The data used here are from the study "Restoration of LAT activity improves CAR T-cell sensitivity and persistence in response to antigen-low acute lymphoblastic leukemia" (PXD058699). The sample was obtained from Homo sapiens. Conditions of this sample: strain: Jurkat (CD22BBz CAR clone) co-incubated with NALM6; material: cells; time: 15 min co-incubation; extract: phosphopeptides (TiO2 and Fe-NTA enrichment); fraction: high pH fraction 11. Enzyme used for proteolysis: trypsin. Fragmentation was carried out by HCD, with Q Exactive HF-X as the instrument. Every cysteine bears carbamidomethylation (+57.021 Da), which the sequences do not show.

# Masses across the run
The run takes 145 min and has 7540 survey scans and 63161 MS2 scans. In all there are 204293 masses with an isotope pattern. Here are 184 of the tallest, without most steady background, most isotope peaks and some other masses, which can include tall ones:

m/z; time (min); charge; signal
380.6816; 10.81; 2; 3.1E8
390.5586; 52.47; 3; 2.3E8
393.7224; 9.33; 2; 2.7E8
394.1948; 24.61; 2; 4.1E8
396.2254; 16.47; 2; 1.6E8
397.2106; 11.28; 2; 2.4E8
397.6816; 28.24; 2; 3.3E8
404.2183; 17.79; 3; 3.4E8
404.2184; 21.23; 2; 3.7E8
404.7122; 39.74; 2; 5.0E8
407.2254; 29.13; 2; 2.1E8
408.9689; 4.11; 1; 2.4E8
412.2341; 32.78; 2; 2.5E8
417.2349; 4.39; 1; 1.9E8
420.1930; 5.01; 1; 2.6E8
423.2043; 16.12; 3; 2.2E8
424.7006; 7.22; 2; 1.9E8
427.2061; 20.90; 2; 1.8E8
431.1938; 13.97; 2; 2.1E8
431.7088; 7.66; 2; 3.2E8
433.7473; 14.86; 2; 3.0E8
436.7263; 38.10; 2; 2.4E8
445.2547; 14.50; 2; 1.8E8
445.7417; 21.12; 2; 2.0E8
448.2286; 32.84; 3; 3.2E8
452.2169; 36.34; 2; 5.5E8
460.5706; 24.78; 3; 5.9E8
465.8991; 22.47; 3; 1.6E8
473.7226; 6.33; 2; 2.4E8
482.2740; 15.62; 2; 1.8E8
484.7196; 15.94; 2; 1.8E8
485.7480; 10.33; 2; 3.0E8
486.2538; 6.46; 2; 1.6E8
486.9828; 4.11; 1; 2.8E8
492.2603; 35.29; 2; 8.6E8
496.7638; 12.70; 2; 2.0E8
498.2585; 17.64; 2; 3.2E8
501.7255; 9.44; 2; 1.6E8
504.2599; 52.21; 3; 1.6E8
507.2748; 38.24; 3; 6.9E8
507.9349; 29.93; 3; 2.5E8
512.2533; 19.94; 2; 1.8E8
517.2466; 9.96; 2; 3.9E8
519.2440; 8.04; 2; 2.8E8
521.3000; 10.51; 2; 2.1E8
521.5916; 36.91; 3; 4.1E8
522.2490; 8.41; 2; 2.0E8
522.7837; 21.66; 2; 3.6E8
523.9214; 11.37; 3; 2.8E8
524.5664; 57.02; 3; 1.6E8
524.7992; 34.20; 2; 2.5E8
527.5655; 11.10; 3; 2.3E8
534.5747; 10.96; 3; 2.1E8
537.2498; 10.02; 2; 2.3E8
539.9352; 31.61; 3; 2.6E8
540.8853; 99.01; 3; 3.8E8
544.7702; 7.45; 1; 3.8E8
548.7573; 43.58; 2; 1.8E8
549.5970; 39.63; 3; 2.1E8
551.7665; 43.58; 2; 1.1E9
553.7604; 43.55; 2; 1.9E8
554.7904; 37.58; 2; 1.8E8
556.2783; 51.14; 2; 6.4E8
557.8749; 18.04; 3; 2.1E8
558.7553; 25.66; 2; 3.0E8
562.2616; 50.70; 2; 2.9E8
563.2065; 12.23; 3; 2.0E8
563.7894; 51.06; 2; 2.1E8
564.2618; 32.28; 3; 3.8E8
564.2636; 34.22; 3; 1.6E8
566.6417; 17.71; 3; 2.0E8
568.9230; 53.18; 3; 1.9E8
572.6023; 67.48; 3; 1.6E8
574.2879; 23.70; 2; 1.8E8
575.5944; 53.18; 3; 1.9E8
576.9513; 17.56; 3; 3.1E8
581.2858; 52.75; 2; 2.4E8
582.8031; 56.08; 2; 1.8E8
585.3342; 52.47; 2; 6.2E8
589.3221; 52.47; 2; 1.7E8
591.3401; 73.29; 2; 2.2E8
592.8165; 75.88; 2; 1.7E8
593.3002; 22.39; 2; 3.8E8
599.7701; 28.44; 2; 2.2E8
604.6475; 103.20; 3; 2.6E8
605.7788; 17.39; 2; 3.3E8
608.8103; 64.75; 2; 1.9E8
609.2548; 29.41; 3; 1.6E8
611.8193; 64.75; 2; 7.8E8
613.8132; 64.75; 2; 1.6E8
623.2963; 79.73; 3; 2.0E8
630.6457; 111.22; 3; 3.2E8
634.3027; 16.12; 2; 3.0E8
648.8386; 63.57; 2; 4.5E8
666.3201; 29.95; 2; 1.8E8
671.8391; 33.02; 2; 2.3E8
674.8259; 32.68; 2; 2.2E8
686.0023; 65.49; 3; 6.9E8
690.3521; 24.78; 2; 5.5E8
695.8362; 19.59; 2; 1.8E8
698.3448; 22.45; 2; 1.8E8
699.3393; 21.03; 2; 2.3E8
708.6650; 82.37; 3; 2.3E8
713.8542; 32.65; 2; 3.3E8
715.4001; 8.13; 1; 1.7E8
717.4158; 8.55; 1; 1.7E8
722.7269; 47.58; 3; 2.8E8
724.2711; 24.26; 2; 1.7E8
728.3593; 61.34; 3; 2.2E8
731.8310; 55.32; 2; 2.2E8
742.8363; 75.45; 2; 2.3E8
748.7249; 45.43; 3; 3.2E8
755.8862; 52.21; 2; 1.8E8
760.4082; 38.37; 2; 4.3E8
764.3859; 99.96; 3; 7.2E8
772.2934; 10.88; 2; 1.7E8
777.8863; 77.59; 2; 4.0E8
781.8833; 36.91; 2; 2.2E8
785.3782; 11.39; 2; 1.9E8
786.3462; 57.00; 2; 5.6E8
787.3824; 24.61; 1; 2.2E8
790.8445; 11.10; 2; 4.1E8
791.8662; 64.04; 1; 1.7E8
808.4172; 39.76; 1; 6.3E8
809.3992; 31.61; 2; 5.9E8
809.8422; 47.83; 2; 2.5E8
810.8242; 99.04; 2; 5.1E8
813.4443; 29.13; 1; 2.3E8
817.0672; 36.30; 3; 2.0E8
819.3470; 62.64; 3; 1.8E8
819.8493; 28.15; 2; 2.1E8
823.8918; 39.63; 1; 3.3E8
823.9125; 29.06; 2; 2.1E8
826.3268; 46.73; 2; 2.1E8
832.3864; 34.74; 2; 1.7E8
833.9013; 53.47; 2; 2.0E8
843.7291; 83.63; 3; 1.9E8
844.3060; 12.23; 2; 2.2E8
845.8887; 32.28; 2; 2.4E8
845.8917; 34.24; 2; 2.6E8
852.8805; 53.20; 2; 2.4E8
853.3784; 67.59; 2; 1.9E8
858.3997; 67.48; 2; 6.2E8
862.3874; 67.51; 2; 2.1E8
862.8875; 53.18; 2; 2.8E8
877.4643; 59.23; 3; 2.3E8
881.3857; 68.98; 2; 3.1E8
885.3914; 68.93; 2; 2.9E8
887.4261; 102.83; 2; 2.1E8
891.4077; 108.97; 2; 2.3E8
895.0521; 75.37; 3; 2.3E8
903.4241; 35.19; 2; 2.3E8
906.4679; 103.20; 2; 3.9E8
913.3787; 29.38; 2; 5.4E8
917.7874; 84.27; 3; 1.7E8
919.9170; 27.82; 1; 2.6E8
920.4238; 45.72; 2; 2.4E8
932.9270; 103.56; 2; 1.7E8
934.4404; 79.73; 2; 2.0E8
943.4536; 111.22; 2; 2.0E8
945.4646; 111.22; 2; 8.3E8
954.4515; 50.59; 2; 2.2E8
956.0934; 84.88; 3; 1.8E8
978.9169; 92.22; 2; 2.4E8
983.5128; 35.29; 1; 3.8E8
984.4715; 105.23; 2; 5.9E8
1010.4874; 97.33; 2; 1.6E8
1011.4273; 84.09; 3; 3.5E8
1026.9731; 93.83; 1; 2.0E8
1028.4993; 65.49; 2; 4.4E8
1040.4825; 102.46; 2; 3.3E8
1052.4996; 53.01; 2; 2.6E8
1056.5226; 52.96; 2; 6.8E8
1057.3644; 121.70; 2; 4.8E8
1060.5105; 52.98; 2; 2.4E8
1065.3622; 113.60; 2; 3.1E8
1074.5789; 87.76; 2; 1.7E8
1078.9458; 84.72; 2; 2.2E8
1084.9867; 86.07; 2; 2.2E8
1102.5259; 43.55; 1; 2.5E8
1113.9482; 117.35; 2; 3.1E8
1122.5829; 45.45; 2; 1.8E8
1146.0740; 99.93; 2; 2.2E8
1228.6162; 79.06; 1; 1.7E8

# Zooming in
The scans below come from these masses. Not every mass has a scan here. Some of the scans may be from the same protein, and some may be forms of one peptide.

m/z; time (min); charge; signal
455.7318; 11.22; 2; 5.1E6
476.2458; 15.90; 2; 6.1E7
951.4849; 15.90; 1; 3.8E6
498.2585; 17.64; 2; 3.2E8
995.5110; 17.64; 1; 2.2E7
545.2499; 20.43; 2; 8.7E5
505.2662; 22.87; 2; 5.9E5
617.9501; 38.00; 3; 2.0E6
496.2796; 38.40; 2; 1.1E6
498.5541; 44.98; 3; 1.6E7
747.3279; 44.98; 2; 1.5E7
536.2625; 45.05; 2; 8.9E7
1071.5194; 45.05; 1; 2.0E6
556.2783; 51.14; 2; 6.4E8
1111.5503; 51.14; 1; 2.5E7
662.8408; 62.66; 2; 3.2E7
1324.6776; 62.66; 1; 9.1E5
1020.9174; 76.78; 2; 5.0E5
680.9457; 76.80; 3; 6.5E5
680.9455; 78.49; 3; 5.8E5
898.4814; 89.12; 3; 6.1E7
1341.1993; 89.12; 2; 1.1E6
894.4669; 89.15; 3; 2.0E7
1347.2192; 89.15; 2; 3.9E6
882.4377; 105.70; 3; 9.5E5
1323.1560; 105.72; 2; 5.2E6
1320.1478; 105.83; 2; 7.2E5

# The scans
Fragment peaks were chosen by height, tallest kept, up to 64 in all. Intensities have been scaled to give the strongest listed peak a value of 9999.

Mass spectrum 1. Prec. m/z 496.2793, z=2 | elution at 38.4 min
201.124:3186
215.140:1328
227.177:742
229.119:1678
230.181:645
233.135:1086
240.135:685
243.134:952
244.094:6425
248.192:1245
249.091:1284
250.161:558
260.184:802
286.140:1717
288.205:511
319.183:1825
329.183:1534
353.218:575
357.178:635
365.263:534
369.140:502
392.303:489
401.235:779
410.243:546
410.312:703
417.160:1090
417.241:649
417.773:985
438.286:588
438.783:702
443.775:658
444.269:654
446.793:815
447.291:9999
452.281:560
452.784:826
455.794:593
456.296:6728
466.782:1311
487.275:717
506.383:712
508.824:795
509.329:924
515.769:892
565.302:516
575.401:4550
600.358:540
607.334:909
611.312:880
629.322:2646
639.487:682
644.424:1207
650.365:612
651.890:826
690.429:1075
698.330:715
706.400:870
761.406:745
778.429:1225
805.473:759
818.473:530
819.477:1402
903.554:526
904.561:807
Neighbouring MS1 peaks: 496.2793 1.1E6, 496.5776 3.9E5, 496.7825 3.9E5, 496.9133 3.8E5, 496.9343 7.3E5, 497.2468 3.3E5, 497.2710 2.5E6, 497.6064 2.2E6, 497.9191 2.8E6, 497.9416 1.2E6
Match: SR(+6.02)S(+79.97)PLAIR(+6.02)
Match confidence: 95%
Source protein: Serine/arginine repetitive matrix protein 2 (SRRM2, Q9UQ35)
Peak identities: 233.14 = b2-NH3+, 249.09 = b4-NH3++, 250.16 = b2+, 288.21 = y5++, 319.18 = b3-H3PO4+, 365.26 = y3+, 417.16 = b3+, 447.29 = prec-H3PO4++, 487.28 = prec-H2O++, 575.40 = y5+, 600.36 = b6-H3PO4+, 644.42 = y6-H3PO4+, 698.33 = b6+

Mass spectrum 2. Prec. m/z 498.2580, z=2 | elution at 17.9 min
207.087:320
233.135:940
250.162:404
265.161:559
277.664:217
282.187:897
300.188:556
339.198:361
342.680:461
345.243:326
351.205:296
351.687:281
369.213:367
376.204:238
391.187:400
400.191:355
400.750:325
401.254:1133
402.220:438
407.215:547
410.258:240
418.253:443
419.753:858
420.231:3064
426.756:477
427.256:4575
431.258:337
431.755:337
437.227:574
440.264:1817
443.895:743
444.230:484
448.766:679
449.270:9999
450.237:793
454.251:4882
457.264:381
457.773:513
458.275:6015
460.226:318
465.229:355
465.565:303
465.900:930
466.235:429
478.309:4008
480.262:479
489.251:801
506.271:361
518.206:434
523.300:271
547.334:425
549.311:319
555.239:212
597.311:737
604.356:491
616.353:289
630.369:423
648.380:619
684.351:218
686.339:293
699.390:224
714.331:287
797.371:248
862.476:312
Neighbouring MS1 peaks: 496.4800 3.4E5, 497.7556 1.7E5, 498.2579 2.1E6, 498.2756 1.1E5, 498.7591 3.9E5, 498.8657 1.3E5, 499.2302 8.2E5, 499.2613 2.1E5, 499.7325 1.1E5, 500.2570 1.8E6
Match: SR(+6.02)TS(+79.97)PVTR(+6.02)
Match confidence: 98%
Source protein: Serine/arginine repetitive matrix protein 2 (SRRM2, Q9UQ35)
Peak identities: 233.14 = b2-NH3+, 250.16 = b2+, 265.16 = y2-NH3+, 282.19 = y2+, 351.21 = b3+, 420.23 = b4-H3PO4+, 449.27 = prec-H3PO4++, 478.31 = y4+, 489.25 = prec-H2O++, 518.21 = b4+, 547.33 = y5-H3PO4+, 616.35 = b6-H3PO4+, 648.38 = y6-H3PO4+, 686.34 = a6+, 714.33 = b6+, 797.37 = b7-H2O+

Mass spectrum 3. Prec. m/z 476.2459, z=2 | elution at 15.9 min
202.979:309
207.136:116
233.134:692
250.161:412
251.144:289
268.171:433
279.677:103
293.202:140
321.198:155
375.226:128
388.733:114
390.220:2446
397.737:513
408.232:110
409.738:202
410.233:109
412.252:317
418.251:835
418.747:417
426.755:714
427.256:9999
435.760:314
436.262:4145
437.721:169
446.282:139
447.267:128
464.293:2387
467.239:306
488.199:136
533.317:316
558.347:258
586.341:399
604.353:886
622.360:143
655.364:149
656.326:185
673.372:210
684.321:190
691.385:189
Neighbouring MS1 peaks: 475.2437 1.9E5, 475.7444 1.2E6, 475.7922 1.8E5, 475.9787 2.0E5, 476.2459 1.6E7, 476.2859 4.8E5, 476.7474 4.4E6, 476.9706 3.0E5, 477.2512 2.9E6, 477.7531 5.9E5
Match: SR(+6.02)AS(+79.97)PVSR(+6.02)
Match confidence: 99%
Source protein: Serine/arginine repetitive matrix protein 2 (SRRM2, Q9UQ35)
Peak identities: 233.13 = b2-NH3+, 250.16 = b2+, 251.14 = y2-NH3+, 268.17 = y2+, 293.20 = a3+, 321.20 = b3+, 390.22 = b4-H3PO4+, 427.26 = prec-H3PO4++, 446.28 = y4-H2O+, 447.27 = y4-NH3+, 464.29 = y4+, 467.24 = prec-H2O++, 488.20 = b4+, 533.32 = y5-H3PO4+, 586.34 = b6-H3PO4+, 604.35 = y6-H3PO4+, 656.33 = a6+, 673.37 = b7-H3PO4+, 684.32 = b6+

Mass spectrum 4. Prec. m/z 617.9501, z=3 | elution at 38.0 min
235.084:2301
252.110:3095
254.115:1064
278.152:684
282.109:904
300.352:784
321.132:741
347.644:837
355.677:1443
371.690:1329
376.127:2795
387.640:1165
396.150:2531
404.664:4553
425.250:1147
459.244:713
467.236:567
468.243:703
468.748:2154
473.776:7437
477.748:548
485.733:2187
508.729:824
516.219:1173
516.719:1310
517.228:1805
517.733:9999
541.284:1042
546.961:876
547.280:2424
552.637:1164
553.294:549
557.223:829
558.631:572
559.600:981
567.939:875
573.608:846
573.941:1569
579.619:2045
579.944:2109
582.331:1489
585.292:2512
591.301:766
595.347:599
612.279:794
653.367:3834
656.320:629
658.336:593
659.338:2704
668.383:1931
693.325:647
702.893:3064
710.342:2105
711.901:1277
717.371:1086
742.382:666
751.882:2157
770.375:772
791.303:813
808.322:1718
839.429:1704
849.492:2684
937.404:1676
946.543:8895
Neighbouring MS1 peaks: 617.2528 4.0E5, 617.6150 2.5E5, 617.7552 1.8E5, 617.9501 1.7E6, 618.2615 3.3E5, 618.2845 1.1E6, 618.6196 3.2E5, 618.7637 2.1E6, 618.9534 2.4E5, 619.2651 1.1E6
Match: NHS(+79.97)GSR(+6.02)T(+79.97)PPVALNSSR(+6.02)
Match confidence: 55%
Not ruled out: NHS(+79.97)GS(+79.97)R(+6.02)TPPVALNSSR(+6.02), probability 35%
Localization is not certain.
Source protein: Serine/arginine repetitive matrix protein 2 (SRRM2, Q9UQ35)
Peak identities (best match): 235.08 = b2-NH3+, 252.11 = b2+, 321.13 = b3-H3PO4+, 376.13 = int. T(+79.97)PP, 404.66 = b7-H3PO4++, 425.25 = y8++, 473.78 = y9++, 582.33 = y5+, 585.29 = prec-H3PO4+++, 612.28 = prec-NH3+++, 653.37 = y6+, 668.38 = y13-H3PO4++, 717.37 = y13++, 751.88 = y14-H3PO4++, 808.32 = b7-H3PO4+, 849.49 = y8+, 946.54 = y9+

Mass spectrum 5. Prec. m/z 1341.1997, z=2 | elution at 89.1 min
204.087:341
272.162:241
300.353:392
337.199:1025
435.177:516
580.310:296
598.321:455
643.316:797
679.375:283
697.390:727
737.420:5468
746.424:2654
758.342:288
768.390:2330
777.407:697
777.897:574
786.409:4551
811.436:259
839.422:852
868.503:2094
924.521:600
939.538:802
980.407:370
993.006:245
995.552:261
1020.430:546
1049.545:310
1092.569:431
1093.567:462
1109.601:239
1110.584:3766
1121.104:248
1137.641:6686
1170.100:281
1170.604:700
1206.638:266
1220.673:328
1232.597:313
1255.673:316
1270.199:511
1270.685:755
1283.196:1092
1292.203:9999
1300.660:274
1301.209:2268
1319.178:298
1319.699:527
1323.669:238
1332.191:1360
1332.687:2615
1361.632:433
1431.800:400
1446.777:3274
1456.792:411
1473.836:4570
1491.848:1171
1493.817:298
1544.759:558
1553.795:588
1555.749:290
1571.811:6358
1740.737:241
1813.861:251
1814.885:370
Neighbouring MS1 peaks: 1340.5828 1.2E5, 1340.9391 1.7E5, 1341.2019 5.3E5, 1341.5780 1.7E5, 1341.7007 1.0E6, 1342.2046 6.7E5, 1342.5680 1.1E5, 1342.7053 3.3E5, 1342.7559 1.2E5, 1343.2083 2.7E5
Match: TAVAPSAVNLADPRT(+79.97)PTAPAVNLAGAR
Match confidence: 90%
Source protein: Serine/arginine repetitive matrix protein 2 (SRRM2, Q9UQ35)
Peak identities: 272.16 = b3+, 435.18 = int. PRT(+79.97), 580.31 = b7-H2O+, 598.32 = b7+, 679.38 = b8-H2O+, 697.39 = b8+, 737.42 = y15-H3PO4++, 777.41 = y15-H2O++, 777.90 = y15-NH3++, 786.41 = y15++, 811.44 = b9+, 868.50 = y9+, 924.52 = b10+, 939.54 = y10+, 993.01 = y19++, 995.55 = b11+, 1092.57 = b12-H2O+, 1093.57 = b12-H2O+ iso1, 1110.58 = b12+, 1121.10 = y23-H3PO4++, 1137.64 = y12+, 1170.10 = y23++, 1170.60 = y23++ iso1, 1220.67 = y13-H3PO4+, 1292.20 = prec-H3PO4++, 1332.19 = prec-H2O++, 1332.69 = prec-NH3++, 1446.78 = b15-H3PO4+, 1473.84 = y15-H3PO4+, 1544.76 = b15+, 1553.80 = y15-H2O+, 1571.81 = y15+

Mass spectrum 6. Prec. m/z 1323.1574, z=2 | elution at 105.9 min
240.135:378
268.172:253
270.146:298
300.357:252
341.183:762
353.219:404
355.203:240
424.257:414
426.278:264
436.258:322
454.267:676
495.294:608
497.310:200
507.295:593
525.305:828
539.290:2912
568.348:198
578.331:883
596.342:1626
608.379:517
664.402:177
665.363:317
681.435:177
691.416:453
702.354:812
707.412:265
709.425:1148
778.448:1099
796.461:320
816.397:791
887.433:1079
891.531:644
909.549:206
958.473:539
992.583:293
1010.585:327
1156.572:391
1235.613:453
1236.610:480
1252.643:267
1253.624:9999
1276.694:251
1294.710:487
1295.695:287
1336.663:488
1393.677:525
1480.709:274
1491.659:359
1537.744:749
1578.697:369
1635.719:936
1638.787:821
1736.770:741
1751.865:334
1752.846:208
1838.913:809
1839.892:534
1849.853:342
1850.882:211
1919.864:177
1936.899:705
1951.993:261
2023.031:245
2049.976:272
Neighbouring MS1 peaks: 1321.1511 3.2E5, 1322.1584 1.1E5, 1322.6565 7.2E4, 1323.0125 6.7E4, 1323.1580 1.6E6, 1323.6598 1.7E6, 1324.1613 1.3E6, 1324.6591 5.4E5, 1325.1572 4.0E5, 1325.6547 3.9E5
Match: TPAALAALSLTGSGT(+79.97)PPTAANYPSSSR(+6.02)
Match confidence: 98%
Source protein: Serine/arginine repetitive matrix protein 2 (SRRM2, Q9UQ35)
Peak identities: 240.14 = int. PAA, 268.17 = y2+, 270.15 = b3+, 341.18 = b4+, 353.22 = int. PAAL, 355.20 = y3+, 424.26 = int. PAALA, 436.26 = b5-H2O+, 454.27 = b5+, 495.29 = int. PAALAA, 497.31 = a6+, 507.30 = b6-H2O+, 525.31 = b6+, 539.29 = y5+, 568.35 = a7+, 578.33 = b7-H2O+, 596.34 = b7+, 681.44 = a8+, 691.42 = b8-H2O+, 702.35 = y6+, 709.43 = b8+, 778.45 = b9-H2O+, 796.46 = b9+, 816.40 = y7+, 887.43 = y8+, 891.53 = b10-H2O+, 909.55 = b10+, 958.47 = y9+, 992.58 = b11-H2O+, 1010.59 = b11+, 1156.57 = y11+, 1235.61 = y12-H2O+, 1236.61 = y12-NH3+, 1253.62 = y12+, 1294.71 = b15-H3PO4+, 1336.66 = y13-H3PO4+, 1393.68 = y14-H3PO4+, 1480.71 = y15-H3PO4+, 1491.66 = y14+, 1537.74 = y16-H3PO4+, 1578.70 = y15+, 1635.72 = y16+, 1638.79 = y17-H3PO4+, 1736.77 = y17+, 1751.87 = y18-H3PO4+, 1838.91 = y19-H3PO4+, 1849.85 = y18+, 1919.86 = y19-NH3+, 1936.90 = y19+, 1951.99 = y20-H3PO4+, 2023.03 = y21-H3PO4+, 2049.98 = y20+

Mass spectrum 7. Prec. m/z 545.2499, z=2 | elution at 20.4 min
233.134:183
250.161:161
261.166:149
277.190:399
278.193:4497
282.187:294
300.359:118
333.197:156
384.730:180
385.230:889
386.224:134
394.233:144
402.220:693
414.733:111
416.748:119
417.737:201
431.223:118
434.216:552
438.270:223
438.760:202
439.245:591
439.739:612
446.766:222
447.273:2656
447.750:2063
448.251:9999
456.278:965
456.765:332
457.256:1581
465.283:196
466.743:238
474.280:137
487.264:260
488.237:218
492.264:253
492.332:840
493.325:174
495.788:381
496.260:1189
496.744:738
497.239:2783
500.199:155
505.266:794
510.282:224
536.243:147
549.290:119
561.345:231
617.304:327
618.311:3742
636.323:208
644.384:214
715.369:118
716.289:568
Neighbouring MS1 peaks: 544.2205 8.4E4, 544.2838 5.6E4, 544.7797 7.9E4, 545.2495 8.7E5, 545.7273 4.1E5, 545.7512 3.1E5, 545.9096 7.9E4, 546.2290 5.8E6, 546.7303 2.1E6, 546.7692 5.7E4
Match: SR(+6.02)T(+79.97)S(+79.97)PITR(+6.02)
Match confidence: 70%
Source protein: Serine/arginine repetitive matrix protein 2 (SRRM2, Q9UQ35), if the peptide is right
Peak identities: 233.13 = b2-NH3+, 250.16 = b2+, 282.19 = y2+, 333.20 = b3-H3PO4+, 492.33 = y4+, 496.26 = prec-H3PO4++, 500.20 = b4-H3PO4+, 536.24 = prec-H2O++, 561.35 = y5-H3PO4+

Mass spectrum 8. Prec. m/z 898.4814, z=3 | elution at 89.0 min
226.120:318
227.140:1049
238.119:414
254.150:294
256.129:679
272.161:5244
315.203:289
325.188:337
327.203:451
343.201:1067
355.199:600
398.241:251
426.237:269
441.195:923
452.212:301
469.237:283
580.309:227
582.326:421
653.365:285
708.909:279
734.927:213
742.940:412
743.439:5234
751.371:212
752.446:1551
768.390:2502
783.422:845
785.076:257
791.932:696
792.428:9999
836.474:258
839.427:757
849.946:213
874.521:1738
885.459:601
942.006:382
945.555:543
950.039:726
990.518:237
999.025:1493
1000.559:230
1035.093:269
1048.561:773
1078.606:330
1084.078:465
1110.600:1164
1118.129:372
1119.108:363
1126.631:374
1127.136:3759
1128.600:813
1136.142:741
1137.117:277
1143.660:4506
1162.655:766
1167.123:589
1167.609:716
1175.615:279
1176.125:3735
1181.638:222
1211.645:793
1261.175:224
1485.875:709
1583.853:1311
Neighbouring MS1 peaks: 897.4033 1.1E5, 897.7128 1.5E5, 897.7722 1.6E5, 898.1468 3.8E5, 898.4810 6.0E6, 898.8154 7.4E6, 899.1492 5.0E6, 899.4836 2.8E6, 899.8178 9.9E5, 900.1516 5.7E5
Relative to scan 5, the neutral mass is about 12.04 Da heavier. Recurring here: that scan's b3+ and b12+. Moved by the same mass, divided by the ion's charge: scan 5's y15+ to 1583.85, y15++ to 792.43, y19++ to 999.03, y23++ to 1176.13.
Match: TAVAPSAVNLADPR(+6.02)T(+79.97)PTAPAVNLAGAR(+6.02)
Match confidence: 95%
Source protein: Serine/arginine repetitive matrix protein 2 (SRRM2, Q9UQ35)
Peak identities: 238.12 = int. APS-H2O, 254.15 = b3-H2O+, 256.13 = int. APS, 272.16 = b3+, 315.20 = a4+, 325.19 = b4-H2O+, 327.20 = int. VNL, 343.20 = b4+, 355.20 = int. VAPS, 398.24 = int. AVNL, 441.20 = int. PR(+6.02)T(+79.97), 580.31 = b7-H2O+, 582.33 = int. PSAVNL, 743.44 = y15-H3PO4++, 783.42 = y15-H2O++, 792.43 = y15++, 836.47 = y17-H3PO4++, 849.95 = y16++, 874.52 = y9+, 885.46 = y17++, 942.01 = y18++, 945.56 = y10+, 950.04 = y19-H3PO4++, 990.52 = y19-NH3++, 999.03 = y19++, 1035.09 = y21-H3PO4++, 1048.56 = y20++, 1078.61 = y22-H3PO4++, 1084.08 = y21++, 1110.60 = b12+, 1126.63 = y12-NH3+, 1127.14 = y23-H3PO4++, 1143.66 = y12+, 1162.66 = y24-H3PO4++, 1167.12 = y23-H2O++, 1167.61 = y23-NH3++, 1176.13 = y23++, 1211.65 = y24++, 1261.18 = y25++, 1485.88 = y15-H3PO4+, 1583.85 = y15+

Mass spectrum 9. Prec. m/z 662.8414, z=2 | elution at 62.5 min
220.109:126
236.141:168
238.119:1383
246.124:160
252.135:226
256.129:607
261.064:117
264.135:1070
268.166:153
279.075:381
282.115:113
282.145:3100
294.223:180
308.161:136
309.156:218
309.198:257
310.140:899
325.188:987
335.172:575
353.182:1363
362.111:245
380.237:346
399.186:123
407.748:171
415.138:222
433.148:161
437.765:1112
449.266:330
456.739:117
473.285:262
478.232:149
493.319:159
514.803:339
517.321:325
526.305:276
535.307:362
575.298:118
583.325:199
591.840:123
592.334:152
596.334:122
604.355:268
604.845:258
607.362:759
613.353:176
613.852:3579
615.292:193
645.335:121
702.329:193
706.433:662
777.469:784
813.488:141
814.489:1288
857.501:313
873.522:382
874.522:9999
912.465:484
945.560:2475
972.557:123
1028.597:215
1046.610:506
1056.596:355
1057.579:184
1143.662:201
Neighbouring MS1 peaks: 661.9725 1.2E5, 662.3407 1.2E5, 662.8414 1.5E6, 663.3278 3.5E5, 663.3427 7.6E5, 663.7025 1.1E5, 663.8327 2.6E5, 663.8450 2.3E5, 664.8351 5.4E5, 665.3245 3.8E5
Against scan 8, this peptide measures about 1368.75 Da lighter. The peaks in common include that scan's y9+, y10+ and y12+.
Match: T(+79.97)PTAPAVNLAGAR(+6.02)
Match confidence: 99%
Source protein: Serine/arginine repetitive matrix protein 2 (SRRM2, Q9UQ35)
Peak identities: 261.06 = b2-H2O+, 268.17 = int. PAV, 279.08 = b2+, 282.15 = b3-H3PO4+, 309.20 = y3+, 353.18 = b4-H3PO4+, 362.11 = b3-H2O+, 380.24 = y4+, 433.15 = b4-H2O+, 437.77 = y9++, 473.29 = y10++, 493.32 = y5+, 514.80 = y11-H2O++, 607.36 = y6+, 613.85 = prec-H3PO4++, 706.43 = y7+, 777.47 = y8+, 857.50 = y9-NH3+, 874.52 = y9+, 945.56 = y10+, 1028.60 = y11-H2O+, 1046.61 = y11+, 1143.66 = y12+

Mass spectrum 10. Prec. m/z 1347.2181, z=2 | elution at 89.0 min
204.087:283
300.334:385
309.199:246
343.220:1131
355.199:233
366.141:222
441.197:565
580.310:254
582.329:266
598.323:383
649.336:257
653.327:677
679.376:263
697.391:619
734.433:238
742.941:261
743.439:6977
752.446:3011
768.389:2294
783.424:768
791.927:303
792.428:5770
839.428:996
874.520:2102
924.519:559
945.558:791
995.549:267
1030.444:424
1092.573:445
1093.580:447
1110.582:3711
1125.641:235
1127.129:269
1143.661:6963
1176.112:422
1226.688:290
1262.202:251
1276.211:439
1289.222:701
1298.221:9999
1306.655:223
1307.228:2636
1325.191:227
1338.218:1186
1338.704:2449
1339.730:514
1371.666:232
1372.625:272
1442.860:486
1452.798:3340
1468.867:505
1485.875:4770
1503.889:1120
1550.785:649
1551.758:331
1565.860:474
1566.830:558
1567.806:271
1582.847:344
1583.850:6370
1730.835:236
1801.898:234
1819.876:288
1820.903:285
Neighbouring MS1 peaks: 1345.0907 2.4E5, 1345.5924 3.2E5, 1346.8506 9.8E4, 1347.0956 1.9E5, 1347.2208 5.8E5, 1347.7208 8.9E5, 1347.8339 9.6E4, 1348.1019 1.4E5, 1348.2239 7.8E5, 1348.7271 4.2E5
Same neutral mass as scan 8, at another charge and at about the same time. Recurring here: scan 8's b12+, y9+, y10+, y12+, y15+, y15++ and y23++.
Match: TAVAPSAVNLADPR(+6.02)T(+79.97)PTAPAVNLAGAR(+6.02)
Match confidence: 90%
Source protein: Serine/arginine repetitive matrix protein 2 (SRRM2, Q9UQ35)
Peak identities: 309.20 = y3+, 355.20 = int. VAPS, 441.20 = int. PR(+6.02)T(+79.97), 580.31 = b7-H2O+, 582.33 = int. PSAVNL, 598.32 = b7+, 679.38 = b8-H2O+, 697.39 = b8+, 743.44 = y15-H3PO4++, 783.42 = y15-H2O++, 792.43 = y15++, 874.52 = y9+, 924.52 = b10+, 945.56 = y10+, 995.55 = b11+, 1092.57 = b12-H2O+, 1093.58 = b12-H2O+ iso1, 1110.58 = b12+, 1125.64 = y12-H2O+, 1127.13 = y23-H3PO4++, 1143.66 = y12+, 1176.11 = y23++, 1226.69 = y13-H3PO4+, 1298.22 = prec-H3PO4++, 1306.66 = y13-H2O+, 1338.22 = prec-H2O++, 1338.70 = prec-NH3++, 1452.80 = b15-H3PO4+, 1485.88 = y15-H3PO4+, 1550.79 = b15+, 1565.86 = y15-H2O+, 1566.83 = y15-NH3+, 1583.85 = y15+, 1801.90 = b18-H2O+

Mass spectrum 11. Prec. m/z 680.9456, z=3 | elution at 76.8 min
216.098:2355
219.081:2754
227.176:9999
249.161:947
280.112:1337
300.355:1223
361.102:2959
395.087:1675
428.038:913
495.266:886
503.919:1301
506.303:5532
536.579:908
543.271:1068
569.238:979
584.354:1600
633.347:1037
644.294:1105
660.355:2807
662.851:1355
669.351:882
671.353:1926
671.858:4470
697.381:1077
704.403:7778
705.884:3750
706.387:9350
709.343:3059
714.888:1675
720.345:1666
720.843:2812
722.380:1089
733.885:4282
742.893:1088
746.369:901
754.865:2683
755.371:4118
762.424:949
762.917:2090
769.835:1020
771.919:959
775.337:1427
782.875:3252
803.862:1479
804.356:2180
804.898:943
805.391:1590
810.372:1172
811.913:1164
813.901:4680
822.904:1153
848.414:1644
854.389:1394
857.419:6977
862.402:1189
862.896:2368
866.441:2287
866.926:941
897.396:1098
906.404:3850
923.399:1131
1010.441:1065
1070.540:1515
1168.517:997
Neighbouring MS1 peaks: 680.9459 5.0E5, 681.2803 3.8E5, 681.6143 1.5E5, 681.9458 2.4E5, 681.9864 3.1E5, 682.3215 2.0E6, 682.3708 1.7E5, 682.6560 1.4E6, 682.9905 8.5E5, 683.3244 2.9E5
Match: MSCFSR(+6.02)PS(+79.97)MS(+79.97)PTPLDR(+6.02)
Match confidence: 85%
Source protein: Serine/arginine repetitive matrix protein 2 (SRRM2, Q9UQ35)
Peak identities: 219.08 = b2+, 361.10 = b3-H2O+, 506.30 = y4+, 704.40 = y6+, 709.34 = y12-H3PO4++, 775.34 = b6+, 782.88 = y13-H3PO4++, 854.39 = b7-H2O+, 862.90 = y14-H3PO4++, 906.40 = y15-H3PO4++, 1168.52 = y10-H3PO4+

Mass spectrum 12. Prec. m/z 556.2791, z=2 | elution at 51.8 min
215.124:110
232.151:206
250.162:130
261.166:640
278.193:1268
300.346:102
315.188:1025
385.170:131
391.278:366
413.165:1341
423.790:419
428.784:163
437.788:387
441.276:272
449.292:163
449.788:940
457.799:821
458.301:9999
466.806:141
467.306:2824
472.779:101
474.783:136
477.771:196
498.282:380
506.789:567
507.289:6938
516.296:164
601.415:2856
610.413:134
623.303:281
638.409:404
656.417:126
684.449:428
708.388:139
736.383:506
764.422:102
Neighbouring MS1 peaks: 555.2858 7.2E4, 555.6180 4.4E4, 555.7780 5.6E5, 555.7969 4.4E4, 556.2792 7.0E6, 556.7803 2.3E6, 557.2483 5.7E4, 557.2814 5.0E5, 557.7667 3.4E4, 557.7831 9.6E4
Match: S(+79.97)R(+6.02)T(+79.97)PLLPR(+6.02)
Match confidence: 99%
Source protein: Serine/arginine repetitive matrix protein 2 (SRRM2, Q9UQ35)
Peak identities: 232.15 = b2-H3PO4+, 261.17 = y2-NH3+, 278.19 = y2+, 391.28 = y3+, 413.17 = b3-H3PO4+, 423.79 = y7-H3PO4++, 472.78 = y7++, 507.29 = prec-H3PO4++, 601.42 = y5+, 623.30 = b5-H3PO4+, 684.45 = y6-H3PO4+, 736.38 = b6-H3PO4+, 764.42 = y6-H2O+

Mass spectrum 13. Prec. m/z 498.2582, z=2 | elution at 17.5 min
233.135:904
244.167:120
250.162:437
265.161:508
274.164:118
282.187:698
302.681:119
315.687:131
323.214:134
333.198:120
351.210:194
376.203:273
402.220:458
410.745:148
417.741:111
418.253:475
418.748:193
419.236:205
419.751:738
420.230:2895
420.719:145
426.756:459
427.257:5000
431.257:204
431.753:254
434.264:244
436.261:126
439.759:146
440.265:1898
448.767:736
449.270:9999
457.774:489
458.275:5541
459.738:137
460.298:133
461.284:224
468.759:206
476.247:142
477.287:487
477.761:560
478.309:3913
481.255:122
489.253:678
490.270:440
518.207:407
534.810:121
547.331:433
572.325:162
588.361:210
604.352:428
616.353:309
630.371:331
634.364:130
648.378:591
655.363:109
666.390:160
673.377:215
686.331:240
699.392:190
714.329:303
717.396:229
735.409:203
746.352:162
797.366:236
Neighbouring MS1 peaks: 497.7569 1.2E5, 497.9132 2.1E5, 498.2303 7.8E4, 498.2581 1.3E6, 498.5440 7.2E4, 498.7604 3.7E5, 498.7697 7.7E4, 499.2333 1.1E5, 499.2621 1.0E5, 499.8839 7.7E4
Same precursor as scan 2 and at about the same time. Shared peaks include scan 2's b2+, b3+, b4+, b6+, y2+ and y4+.
Match: SR(+6.02)TS(+79.97)PVTR(+6.02)
Match confidence: 99%
Source protein: Serine/arginine repetitive matrix protein 2 (SRRM2, Q9UQ35)
Peak identities: 233.14 = b2-NH3+, 250.16 = b2+, 265.16 = y2-NH3+, 282.19 = y2+, 323.21 = a3+, 333.20 = b3-H2O+, 351.21 = b3+, 420.23 = b4-H3PO4+, 449.27 = prec-H3PO4++, 460.30 = y4-H2O+, 461.28 = y4-NH3+, 478.31 = y4+, 489.25 = prec-H2O++, 518.21 = b4+, 547.33 = y5-H3PO4+, 616.35 = b6-H3PO4+, 648.38 = y6-H3PO4+, 686.33 = a6+, 714.33 = b6+, 717.40 = b7-H3PO4+, 746.35 = y6+, 797.37 = b7-H2O+

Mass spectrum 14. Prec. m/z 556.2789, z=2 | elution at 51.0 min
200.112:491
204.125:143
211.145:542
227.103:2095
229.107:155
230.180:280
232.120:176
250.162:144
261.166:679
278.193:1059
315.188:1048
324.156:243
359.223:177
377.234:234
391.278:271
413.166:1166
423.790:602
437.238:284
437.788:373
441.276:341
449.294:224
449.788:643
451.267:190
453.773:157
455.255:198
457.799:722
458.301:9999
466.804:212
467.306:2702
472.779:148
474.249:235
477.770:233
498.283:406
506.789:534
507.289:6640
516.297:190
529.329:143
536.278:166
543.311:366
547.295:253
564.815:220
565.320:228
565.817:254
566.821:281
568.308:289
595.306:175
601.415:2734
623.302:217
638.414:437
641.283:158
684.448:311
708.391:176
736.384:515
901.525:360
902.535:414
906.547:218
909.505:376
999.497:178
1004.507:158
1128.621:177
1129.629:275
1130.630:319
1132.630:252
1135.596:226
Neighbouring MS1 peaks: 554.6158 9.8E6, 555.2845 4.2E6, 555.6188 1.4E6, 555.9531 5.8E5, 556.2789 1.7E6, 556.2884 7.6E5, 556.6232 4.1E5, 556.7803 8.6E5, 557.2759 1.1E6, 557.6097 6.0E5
Same precursor as scan 12. Shared peaks include scan 12's y2+, y3+, y5+ and y7++.
Match: S(+79.97)R(+6.02)T(+79.97)PLLPR(+6.02)
Match confidence: 99%
Source protein: Serine/arginine repetitive matrix protein 2 (SRRM2, Q9UQ35)
Peak identities: 261.17 = y2-NH3+, 278.19 = y2+, 391.28 = y3+, 413.17 = b3-H3PO4+, 423.79 = y7-H3PO4++, 472.78 = y7++, 507.29 = prec-H3PO4++, 601.42 = y5+, 623.30 = b5-H3PO4+, 684.45 = y6-H3PO4+, 736.38 = b6-H3PO4+

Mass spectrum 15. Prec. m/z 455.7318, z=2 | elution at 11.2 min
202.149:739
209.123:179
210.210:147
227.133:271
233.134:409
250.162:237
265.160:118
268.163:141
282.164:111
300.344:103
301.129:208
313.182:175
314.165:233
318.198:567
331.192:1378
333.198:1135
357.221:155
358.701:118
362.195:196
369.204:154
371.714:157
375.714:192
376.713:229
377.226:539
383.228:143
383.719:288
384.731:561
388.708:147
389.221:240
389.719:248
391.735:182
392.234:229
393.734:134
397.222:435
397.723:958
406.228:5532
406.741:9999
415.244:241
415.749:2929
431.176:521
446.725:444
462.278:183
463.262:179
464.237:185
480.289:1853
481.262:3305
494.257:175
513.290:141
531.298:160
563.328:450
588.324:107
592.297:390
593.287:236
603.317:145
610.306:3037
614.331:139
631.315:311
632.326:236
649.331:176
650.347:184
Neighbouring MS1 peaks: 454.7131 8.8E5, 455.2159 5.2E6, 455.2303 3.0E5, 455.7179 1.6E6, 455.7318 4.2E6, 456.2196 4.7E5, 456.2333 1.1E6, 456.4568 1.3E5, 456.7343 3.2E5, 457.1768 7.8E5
Match: SR(+6.02)T(+79.97)PTTR(+6.02)
Match confidence: 99%
Source protein: Serine/arginine repetitive matrix protein 2 (SRRM2, Q9UQ35)
Peak identities: 233.13 = b2-NH3+, 250.16 = b2+, 265.16 = y2-NH3+, 282.16 = y5-H3PO4++, 333.20 = b3-H3PO4+, 383.23 = y3+, 406.74 = prec-H3PO4++, 431.18 = b3+, 446.73 = prec-H2O++, 462.28 = y4-H2O+, 463.26 = y4-NH3+, 480.29 = y4+, 531.30 = b5-H3PO4+, 563.33 = y5-H3PO4+

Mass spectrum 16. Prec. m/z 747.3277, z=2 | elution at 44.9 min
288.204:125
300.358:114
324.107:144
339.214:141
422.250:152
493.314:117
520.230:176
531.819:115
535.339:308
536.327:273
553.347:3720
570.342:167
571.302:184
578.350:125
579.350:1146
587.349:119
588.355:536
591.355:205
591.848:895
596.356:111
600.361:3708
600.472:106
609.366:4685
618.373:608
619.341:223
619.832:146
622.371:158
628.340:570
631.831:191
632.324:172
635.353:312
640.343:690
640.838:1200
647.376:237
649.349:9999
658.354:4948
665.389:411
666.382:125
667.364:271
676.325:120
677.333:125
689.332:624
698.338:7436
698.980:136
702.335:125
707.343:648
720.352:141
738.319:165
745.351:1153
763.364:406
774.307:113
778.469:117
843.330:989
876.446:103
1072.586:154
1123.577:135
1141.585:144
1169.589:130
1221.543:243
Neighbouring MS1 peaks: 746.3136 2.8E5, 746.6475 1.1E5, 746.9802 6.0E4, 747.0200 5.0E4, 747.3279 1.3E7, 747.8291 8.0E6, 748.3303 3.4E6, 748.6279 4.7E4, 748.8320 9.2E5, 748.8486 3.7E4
Match: RS(+79.97)LT(+79.97)RS(+79.97)PPAIR
Match confidence: 95%
Source protein: Serine/arginine repetitive matrix protein 2 (SRRM2, Q9UQ35)
Peak identities: 288.20 = y2+, 324.11 = b2+, 339.21 = b3-H3PO4+, 520.23 = b4-H3PO4+, 553.35 = y5+, 622.37 = y6-H3PO4+, 676.33 = b5-H3PO4+, 698.34 = prec-H3PO4++, 702.34 = y6-H2O+, 720.35 = y6+, 738.32 = prec-H2O++, 774.31 = b5+, 778.47 = y7-H3PO4+, 843.33 = b6-H3PO4+, 876.45 = y7+

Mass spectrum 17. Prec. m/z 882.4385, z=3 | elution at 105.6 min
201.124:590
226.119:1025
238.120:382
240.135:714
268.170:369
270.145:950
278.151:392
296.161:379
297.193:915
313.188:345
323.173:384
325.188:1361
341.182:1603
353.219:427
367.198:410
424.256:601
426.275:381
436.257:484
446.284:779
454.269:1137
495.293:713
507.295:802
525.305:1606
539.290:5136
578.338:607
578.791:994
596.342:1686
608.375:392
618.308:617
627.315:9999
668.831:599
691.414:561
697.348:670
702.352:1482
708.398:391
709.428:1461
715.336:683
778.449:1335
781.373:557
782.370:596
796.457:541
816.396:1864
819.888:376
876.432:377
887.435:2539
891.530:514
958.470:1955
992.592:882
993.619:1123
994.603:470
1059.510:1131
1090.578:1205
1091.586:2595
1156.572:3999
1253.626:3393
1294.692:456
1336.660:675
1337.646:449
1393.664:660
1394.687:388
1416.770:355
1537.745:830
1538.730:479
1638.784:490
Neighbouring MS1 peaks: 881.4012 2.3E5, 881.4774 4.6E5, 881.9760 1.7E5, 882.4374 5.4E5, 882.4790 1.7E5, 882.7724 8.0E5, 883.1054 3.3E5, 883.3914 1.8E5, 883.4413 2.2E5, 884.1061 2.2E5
The same neutral mass as scan 6, at another charge and at about the same time. Recurring here: scan 6's y2+, y5+, y6+, y7+, y8+, y9+, y11+ and y12+.
Match: TPAALAALSLTGSGT(+79.97)PPTAANYPSSSR(+6.02)
Match confidence: 95%
Source protein: Serine/arginine repetitive matrix protein 2 (SRRM2, Q9UQ35)
Peak identities: 201.12 = int. LS, 240.14 = int. PAA, 268.17 = y2+, 270.15 = b3+, 278.15 = int. PPT-H2O, 296.16 = int. PPT, 313.19 = a4+, 323.17 = b4-H2O+, 341.18 = b4+, 353.22 = int. PAAL, 367.20 = int. PPTA, 424.26 = int. PAALA, 426.28 = a5+, 436.26 = b5-H2O+, 454.27 = b5+, 495.29 = int. PAALAA, 507.30 = b6-H2O+, 525.31 = b6+, 539.29 = y5+, 578.79 = y11++, 596.34 = b7+, 618.31 = y12-H2O++, 627.32 = y12++, 668.83 = y13-H3PO4++, 691.41 = b8-H2O+, 697.35 = y14-H3PO4++, 702.35 = y6+, 709.43 = b8+, 778.45 = b9-H2O+, 796.46 = b9+, 816.40 = y7+, 819.89 = y17-H3PO4++, 876.43 = prec-H2O+++, 887.44 = y8+, 891.53 = b10-H2O+, 958.47 = y9+, 1059.51 = y10+, 1156.57 = y11+, 1253.63 = y12+, 1294.69 = b15-H3PO4+, 1336.66 = y13-H3PO4+, 1537.75 = y16-H3PO4+, 1638.78 = y17-H3PO4+

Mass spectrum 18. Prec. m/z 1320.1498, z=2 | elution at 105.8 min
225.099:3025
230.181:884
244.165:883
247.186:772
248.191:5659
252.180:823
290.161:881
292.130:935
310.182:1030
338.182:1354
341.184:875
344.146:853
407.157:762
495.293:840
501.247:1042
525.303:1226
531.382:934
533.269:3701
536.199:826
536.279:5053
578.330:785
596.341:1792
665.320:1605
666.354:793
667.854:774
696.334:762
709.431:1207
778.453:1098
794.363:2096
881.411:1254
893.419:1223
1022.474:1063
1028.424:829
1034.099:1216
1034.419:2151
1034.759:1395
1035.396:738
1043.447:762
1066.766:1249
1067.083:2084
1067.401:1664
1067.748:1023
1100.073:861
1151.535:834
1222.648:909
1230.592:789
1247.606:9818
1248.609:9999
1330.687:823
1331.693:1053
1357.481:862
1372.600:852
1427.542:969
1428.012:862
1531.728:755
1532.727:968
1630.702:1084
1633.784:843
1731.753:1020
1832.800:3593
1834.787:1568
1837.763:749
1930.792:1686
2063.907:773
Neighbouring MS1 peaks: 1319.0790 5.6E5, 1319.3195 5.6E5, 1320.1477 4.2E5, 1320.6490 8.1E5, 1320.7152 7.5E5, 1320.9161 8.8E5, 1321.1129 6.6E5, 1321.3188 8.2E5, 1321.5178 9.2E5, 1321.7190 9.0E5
Against scan 17, the neutral mass is about 6.01 Da lighter. The peaks in common include that scan's b4+, b6+, b7+ and b8+. Moved by the same mass: that scan's y5+ to 533.27, y6+ to 696.33, y8+ to 881.41, y12+ to 1247.61.
Match: TPAALAALSLTGSGT(+79.97)PPTAANYPSSSR
Match confidence: 50%
Not ruled out: TPAALAALSLTGS(+79.97)GTPPTAANYPSSSR, probability 25%; TPAALAALS(+79.97)LTGSGTPPTAANYPSSSR, probability 10%
Localization is not certain.
Source protein: Serine/arginine repetitive matrix protein 2 (SRRM2, Q9UQ35)
Peak identities (best match): 341.18 = b4+, 495.29 = int. PAALAA, 525.30 = b6+, 533.27 = y5+, 578.33 = b7-H2O+, 596.34 = b7+, 696.33 = y6+, 709.43 = b8+, 778.45 = b9-H2O+, 881.41 = y8+, 1022.47 = y20++, 1247.61 = y12+, 1248.61 = y12+ iso1, 1531.73 = y16-H3PO4+, 1532.73 = y16-H3PO4+ iso1

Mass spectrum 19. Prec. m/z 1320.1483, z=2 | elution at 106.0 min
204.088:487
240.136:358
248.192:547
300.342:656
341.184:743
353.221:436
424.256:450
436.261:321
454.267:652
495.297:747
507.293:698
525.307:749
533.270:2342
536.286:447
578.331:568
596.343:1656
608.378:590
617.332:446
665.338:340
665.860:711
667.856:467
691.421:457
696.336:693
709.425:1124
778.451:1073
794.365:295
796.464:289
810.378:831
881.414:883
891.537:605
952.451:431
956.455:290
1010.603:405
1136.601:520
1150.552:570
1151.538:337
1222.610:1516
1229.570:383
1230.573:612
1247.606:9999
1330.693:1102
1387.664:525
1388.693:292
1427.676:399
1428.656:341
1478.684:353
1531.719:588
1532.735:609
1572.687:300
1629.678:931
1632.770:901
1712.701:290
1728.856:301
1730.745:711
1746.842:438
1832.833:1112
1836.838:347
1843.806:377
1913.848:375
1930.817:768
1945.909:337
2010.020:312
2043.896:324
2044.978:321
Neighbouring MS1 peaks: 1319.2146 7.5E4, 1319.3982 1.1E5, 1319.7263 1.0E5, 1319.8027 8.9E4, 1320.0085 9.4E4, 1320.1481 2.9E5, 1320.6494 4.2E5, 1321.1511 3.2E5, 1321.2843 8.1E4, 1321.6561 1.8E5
Compared with scan 17, this peptide measures about 6.01 Da lighter. Recurring here: scan 17's b4+, b5+, b6+, b7+, b8+ and b9+. Shifted by that mass: scan 17's y5+ to 533.27, y6+ to 696.34, y7+ to 810.38, y8+ to 881.41, y9+ to 952.45.
Match: TPAALAALSLTGSGT(+79.97)PPTAANYPSSSR
Match confidence: 75%
Not ruled out: TPAALAALSLTGS(+79.97)GTPPTAANYPSSSR, probability 20%
Localization is not certain.
Source protein: Serine/arginine repetitive matrix protein 2 (SRRM2, Q9UQ35)
Peak identities (best match): 240.14 = int. PAA, 341.18 = b4+, 353.22 = int. PAAL, 424.26 = int. PAALA, 436.26 = b5-H2O+, 454.27 = b5+, 495.30 = int. PAALAA, 507.29 = b6-H2O+, 525.31 = b6+, 533.27 = y5+, 578.33 = b7-H2O+, 596.34 = b7+, 691.42 = b8-H2O+, 696.34 = y6+, 709.43 = b8+, 778.45 = b9-H2O+, 796.46 = b9+, 810.38 = y7+, 881.41 = y8+, 891.54 = b10-H2O+, 952.45 = y9+, 1010.60 = b11+, 1150.55 = y11+, 1230.57 = y12-NH3+, 1247.61 = y12+, 1387.66 = y14-H3PO4+, 1531.72 = y16-H3PO4+, 1532.74 = y16-H3PO4+ iso1, 1572.69 = y15+, 1629.68 = y16+, 1632.77 = y17-H3PO4+, 1730.75 = y17+, 1913.85 = y19-NH3+

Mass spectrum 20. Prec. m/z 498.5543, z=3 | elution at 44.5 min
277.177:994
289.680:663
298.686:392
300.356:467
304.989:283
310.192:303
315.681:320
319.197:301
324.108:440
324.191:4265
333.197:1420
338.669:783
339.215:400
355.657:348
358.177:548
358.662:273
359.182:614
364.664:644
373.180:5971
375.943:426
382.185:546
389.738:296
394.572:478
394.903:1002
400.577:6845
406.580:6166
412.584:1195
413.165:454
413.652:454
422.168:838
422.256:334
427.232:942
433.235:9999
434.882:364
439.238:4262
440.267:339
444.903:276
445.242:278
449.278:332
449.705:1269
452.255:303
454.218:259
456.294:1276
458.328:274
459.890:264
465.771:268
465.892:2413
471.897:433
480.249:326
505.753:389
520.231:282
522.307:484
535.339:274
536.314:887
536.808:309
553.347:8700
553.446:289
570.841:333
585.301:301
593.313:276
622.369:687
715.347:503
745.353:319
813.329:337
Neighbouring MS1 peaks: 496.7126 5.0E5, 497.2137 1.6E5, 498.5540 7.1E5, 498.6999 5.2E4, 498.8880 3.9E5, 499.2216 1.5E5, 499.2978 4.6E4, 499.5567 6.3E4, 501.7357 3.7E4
Match: RS(+79.97)LT(+79.97)RS(+79.97)PPAIR
Match confidence: 98%
Source protein: Serine/arginine repetitive matrix protein 2 (SRRM2, Q9UQ35)
Peak identities: 277.18 = y5++, 324.11 = b2+, 338.67 = b5-H3PO4++, 339.22 = b3-H3PO4+, 389.74 = y7-H3PO4++, 422.17 = b6-H3PO4++, 456.29 = y4+, 465.89 = prec-H3PO4+++, 480.25 = y8-H3PO4++, 520.23 = b4-H3PO4+, 536.31 = y5-NH3+, 553.35 = y5+, 622.37 = y6-H3PO4+

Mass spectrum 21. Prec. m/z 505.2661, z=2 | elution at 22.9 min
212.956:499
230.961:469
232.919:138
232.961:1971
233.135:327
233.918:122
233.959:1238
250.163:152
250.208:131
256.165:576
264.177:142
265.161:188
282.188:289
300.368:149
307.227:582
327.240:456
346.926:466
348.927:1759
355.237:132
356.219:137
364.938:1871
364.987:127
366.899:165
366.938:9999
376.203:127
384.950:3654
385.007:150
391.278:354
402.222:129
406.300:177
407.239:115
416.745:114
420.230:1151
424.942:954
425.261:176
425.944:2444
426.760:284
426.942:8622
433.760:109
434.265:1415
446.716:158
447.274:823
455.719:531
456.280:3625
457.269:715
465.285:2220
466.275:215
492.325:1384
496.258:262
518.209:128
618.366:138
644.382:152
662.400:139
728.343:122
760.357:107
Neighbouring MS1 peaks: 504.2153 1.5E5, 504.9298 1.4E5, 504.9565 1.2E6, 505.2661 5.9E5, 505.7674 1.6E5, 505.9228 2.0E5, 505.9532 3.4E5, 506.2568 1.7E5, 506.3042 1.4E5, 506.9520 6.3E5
Match: unknown

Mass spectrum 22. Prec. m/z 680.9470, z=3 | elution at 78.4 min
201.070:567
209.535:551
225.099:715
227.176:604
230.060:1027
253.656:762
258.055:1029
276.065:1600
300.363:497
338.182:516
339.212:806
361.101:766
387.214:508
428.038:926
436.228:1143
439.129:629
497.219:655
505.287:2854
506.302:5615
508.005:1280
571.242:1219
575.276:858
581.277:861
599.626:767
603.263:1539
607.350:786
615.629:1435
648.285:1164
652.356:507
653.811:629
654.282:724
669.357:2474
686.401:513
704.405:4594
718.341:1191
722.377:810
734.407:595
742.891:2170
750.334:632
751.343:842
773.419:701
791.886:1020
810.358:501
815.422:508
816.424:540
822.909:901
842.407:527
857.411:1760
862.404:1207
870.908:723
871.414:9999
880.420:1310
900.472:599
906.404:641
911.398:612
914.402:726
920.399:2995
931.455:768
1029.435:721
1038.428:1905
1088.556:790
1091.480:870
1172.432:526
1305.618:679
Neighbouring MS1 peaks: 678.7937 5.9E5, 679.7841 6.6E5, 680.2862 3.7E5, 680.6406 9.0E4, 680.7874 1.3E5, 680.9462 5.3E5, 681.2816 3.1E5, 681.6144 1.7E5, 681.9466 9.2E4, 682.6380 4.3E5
Match: MS(+79.97)CFSR(+6.02)PSMS(+79.97)PTPLDR(+6.02)
Match confidence: 95%
Source protein: Serine/arginine repetitive matrix protein 2 (SRRM2, Q9UQ35)
Peak identities: 201.07 = b2-H3PO4+, 253.66 = y4++, 361.10 = b3-H3PO4+, 387.21 = y7-H3PO4++, 506.30 = y4+, 607.35 = y5+, 648.29 = prec-H3PO4+++, 669.36 = y12-H3PO4++, 686.40 = y6-H2O+, 704.41 = y6+, 718.34 = y12++, 742.89 = y13-H3PO4++, 773.42 = y7-H3PO4+, 791.89 = y13++, 822.91 = y14-H3PO4++, 871.41 = y7+, 906.40 = y15-H3PO4++, 1088.56 = y10-H3PO4+

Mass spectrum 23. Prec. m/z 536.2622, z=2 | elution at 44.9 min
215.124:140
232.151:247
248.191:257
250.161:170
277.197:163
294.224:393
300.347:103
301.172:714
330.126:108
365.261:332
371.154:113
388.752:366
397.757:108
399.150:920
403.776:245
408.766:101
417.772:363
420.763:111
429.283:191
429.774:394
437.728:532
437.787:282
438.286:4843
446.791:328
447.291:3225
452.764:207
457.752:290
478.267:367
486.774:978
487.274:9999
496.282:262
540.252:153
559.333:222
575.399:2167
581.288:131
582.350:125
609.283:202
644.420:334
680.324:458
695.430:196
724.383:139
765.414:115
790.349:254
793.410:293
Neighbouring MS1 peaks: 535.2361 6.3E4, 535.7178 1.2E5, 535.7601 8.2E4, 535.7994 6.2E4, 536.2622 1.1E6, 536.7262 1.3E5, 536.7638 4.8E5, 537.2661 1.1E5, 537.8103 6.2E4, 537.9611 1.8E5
Against scan 1, this peptide measures about 79.97 Da heavier. The peaks in common include that scan's y3+ and y5+. Shifted by that mass: that scan's b2+ to 330.13.
Match: S(+79.97)R(+6.02)S(+79.97)PLAIR(+6.02)
Match confidence: 99%
Source protein: Serine/arginine repetitive matrix protein 2 (SRRM2, Q9UQ35)
Peak identities: 232.15 = b2-H3PO4+, 277.20 = y2-NH3+, 294.22 = y2+, 330.13 = b2+, 365.26 = y3+, 399.15 = b3-H3PO4+, 403.78 = y7-H3PO4++, 452.76 = y7++, 487.27 = prec-H3PO4++, 575.40 = y5+, 609.28 = b5-H3PO4+, 644.42 = y6-H3PO4+, 680.32 = b6-H3PO4+, 724.38 = y6-H2O+, 793.41 = b7-H3PO4+

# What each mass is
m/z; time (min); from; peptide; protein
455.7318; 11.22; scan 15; SR(+6.02)T(+79.97)PTTR(+6.02); SRRM2
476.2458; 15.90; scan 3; SR(+6.02)AS(+79.97)PVSR(+6.02); SRRM2
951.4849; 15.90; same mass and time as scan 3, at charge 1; SR(+6.02)AS(+79.97)PVSR(+6.02); SRRM2
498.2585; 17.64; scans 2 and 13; SR(+6.02)TS(+79.97)PVTR(+6.02); SRRM2
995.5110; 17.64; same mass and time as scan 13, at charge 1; SR(+6.02)TS(+79.97)PVTR(+6.02); SRRM2
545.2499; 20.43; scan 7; SR(+6.02)T(+79.97)S(+79.97)PITR(+6.02) (uncertain); SRRM2, if the peptide is right
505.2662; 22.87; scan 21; unlabelled; -
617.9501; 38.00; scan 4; NHS(+79.97)GSR(+6.02)T(+79.97)PPVALNSSR(+6.02) (site uncertain); SRRM2
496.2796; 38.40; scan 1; SR(+6.02)S(+79.97)PLAIR(+6.02); SRRM2
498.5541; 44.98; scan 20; RS(+79.97)LT(+79.97)RS(+79.97)PPAIR; SRRM2
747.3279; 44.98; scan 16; RS(+79.97)LT(+79.97)RS(+79.97)PPAIR; SRRM2
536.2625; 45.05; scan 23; S(+79.97)R(+6.02)S(+79.97)PLAIR(+6.02); SRRM2
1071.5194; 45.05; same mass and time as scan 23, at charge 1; S(+79.97)R(+6.02)S(+79.97)PLAIR(+6.02); SRRM2
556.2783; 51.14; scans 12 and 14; S(+79.97)R(+6.02)T(+79.97)PLLPR(+6.02); SRRM2
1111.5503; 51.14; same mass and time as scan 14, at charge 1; S(+79.97)R(+6.02)T(+79.97)PLLPR(+6.02); SRRM2
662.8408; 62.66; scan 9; T(+79.97)PTAPAVNLAGAR(+6.02); SRRM2
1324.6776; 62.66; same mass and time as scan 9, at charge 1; T(+79.97)PTAPAVNLAGAR(+6.02); SRRM2
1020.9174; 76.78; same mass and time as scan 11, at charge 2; MSCFSR(+6.02)PS(+79.97)MS(+79.97)PTPLDR(+6.02); SRRM2
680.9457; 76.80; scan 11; MSCFSR(+6.02)PS(+79.97)MS(+79.97)PTPLDR(+6.02); SRRM2
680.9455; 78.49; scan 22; MS(+79.97)CFSR(+6.02)PSMS(+79.97)PTPLDR(+6.02); SRRM2
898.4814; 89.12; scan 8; TAVAPSAVNLADPR(+6.02)T(+79.97)PTAPAVNLAGAR(+6.02); SRRM2
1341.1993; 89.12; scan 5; TAVAPSAVNLADPRT(+79.97)PTAPAVNLAGAR; SRRM2
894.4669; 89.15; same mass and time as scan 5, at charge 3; TAVAPSAVNLADPRT(+79.97)PTAPAVNLAGAR; SRRM2
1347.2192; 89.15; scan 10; TAVAPSAVNLADPR(+6.02)T(+79.97)PTAPAVNLAGAR(+6.02); SRRM2
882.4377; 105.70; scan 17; TPAALAALSLTGSGT(+79.97)PPTAANYPSSSR(+6.02); SRRM2
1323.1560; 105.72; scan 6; TPAALAALSLTGSGT(+79.97)PPTAANYPSSSR(+6.02); SRRM2
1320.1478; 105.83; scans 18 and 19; TPAALAALSLTGSGT(+79.97)PPTAANYPSSSR (site uncertain); SRRM2

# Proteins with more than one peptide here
- Scans 1, 2, 3, 4, 5, 6, 8, 9, 10, 11, 12, 13, 14, 15, 16, 17, 18, 19, 20, 22 and 23: 11 peptides of Serine/arginine repetitive matrix protein 2 (SRRM2, Q9UQ35). These scans cover residues 1913-1920, 1937-1943, 1984-1991, 2032-2039, 2044-2051, 2066-2076, 2098-2129 and 2275-2328 of its 2752 residues. Scan 7 may belong here too.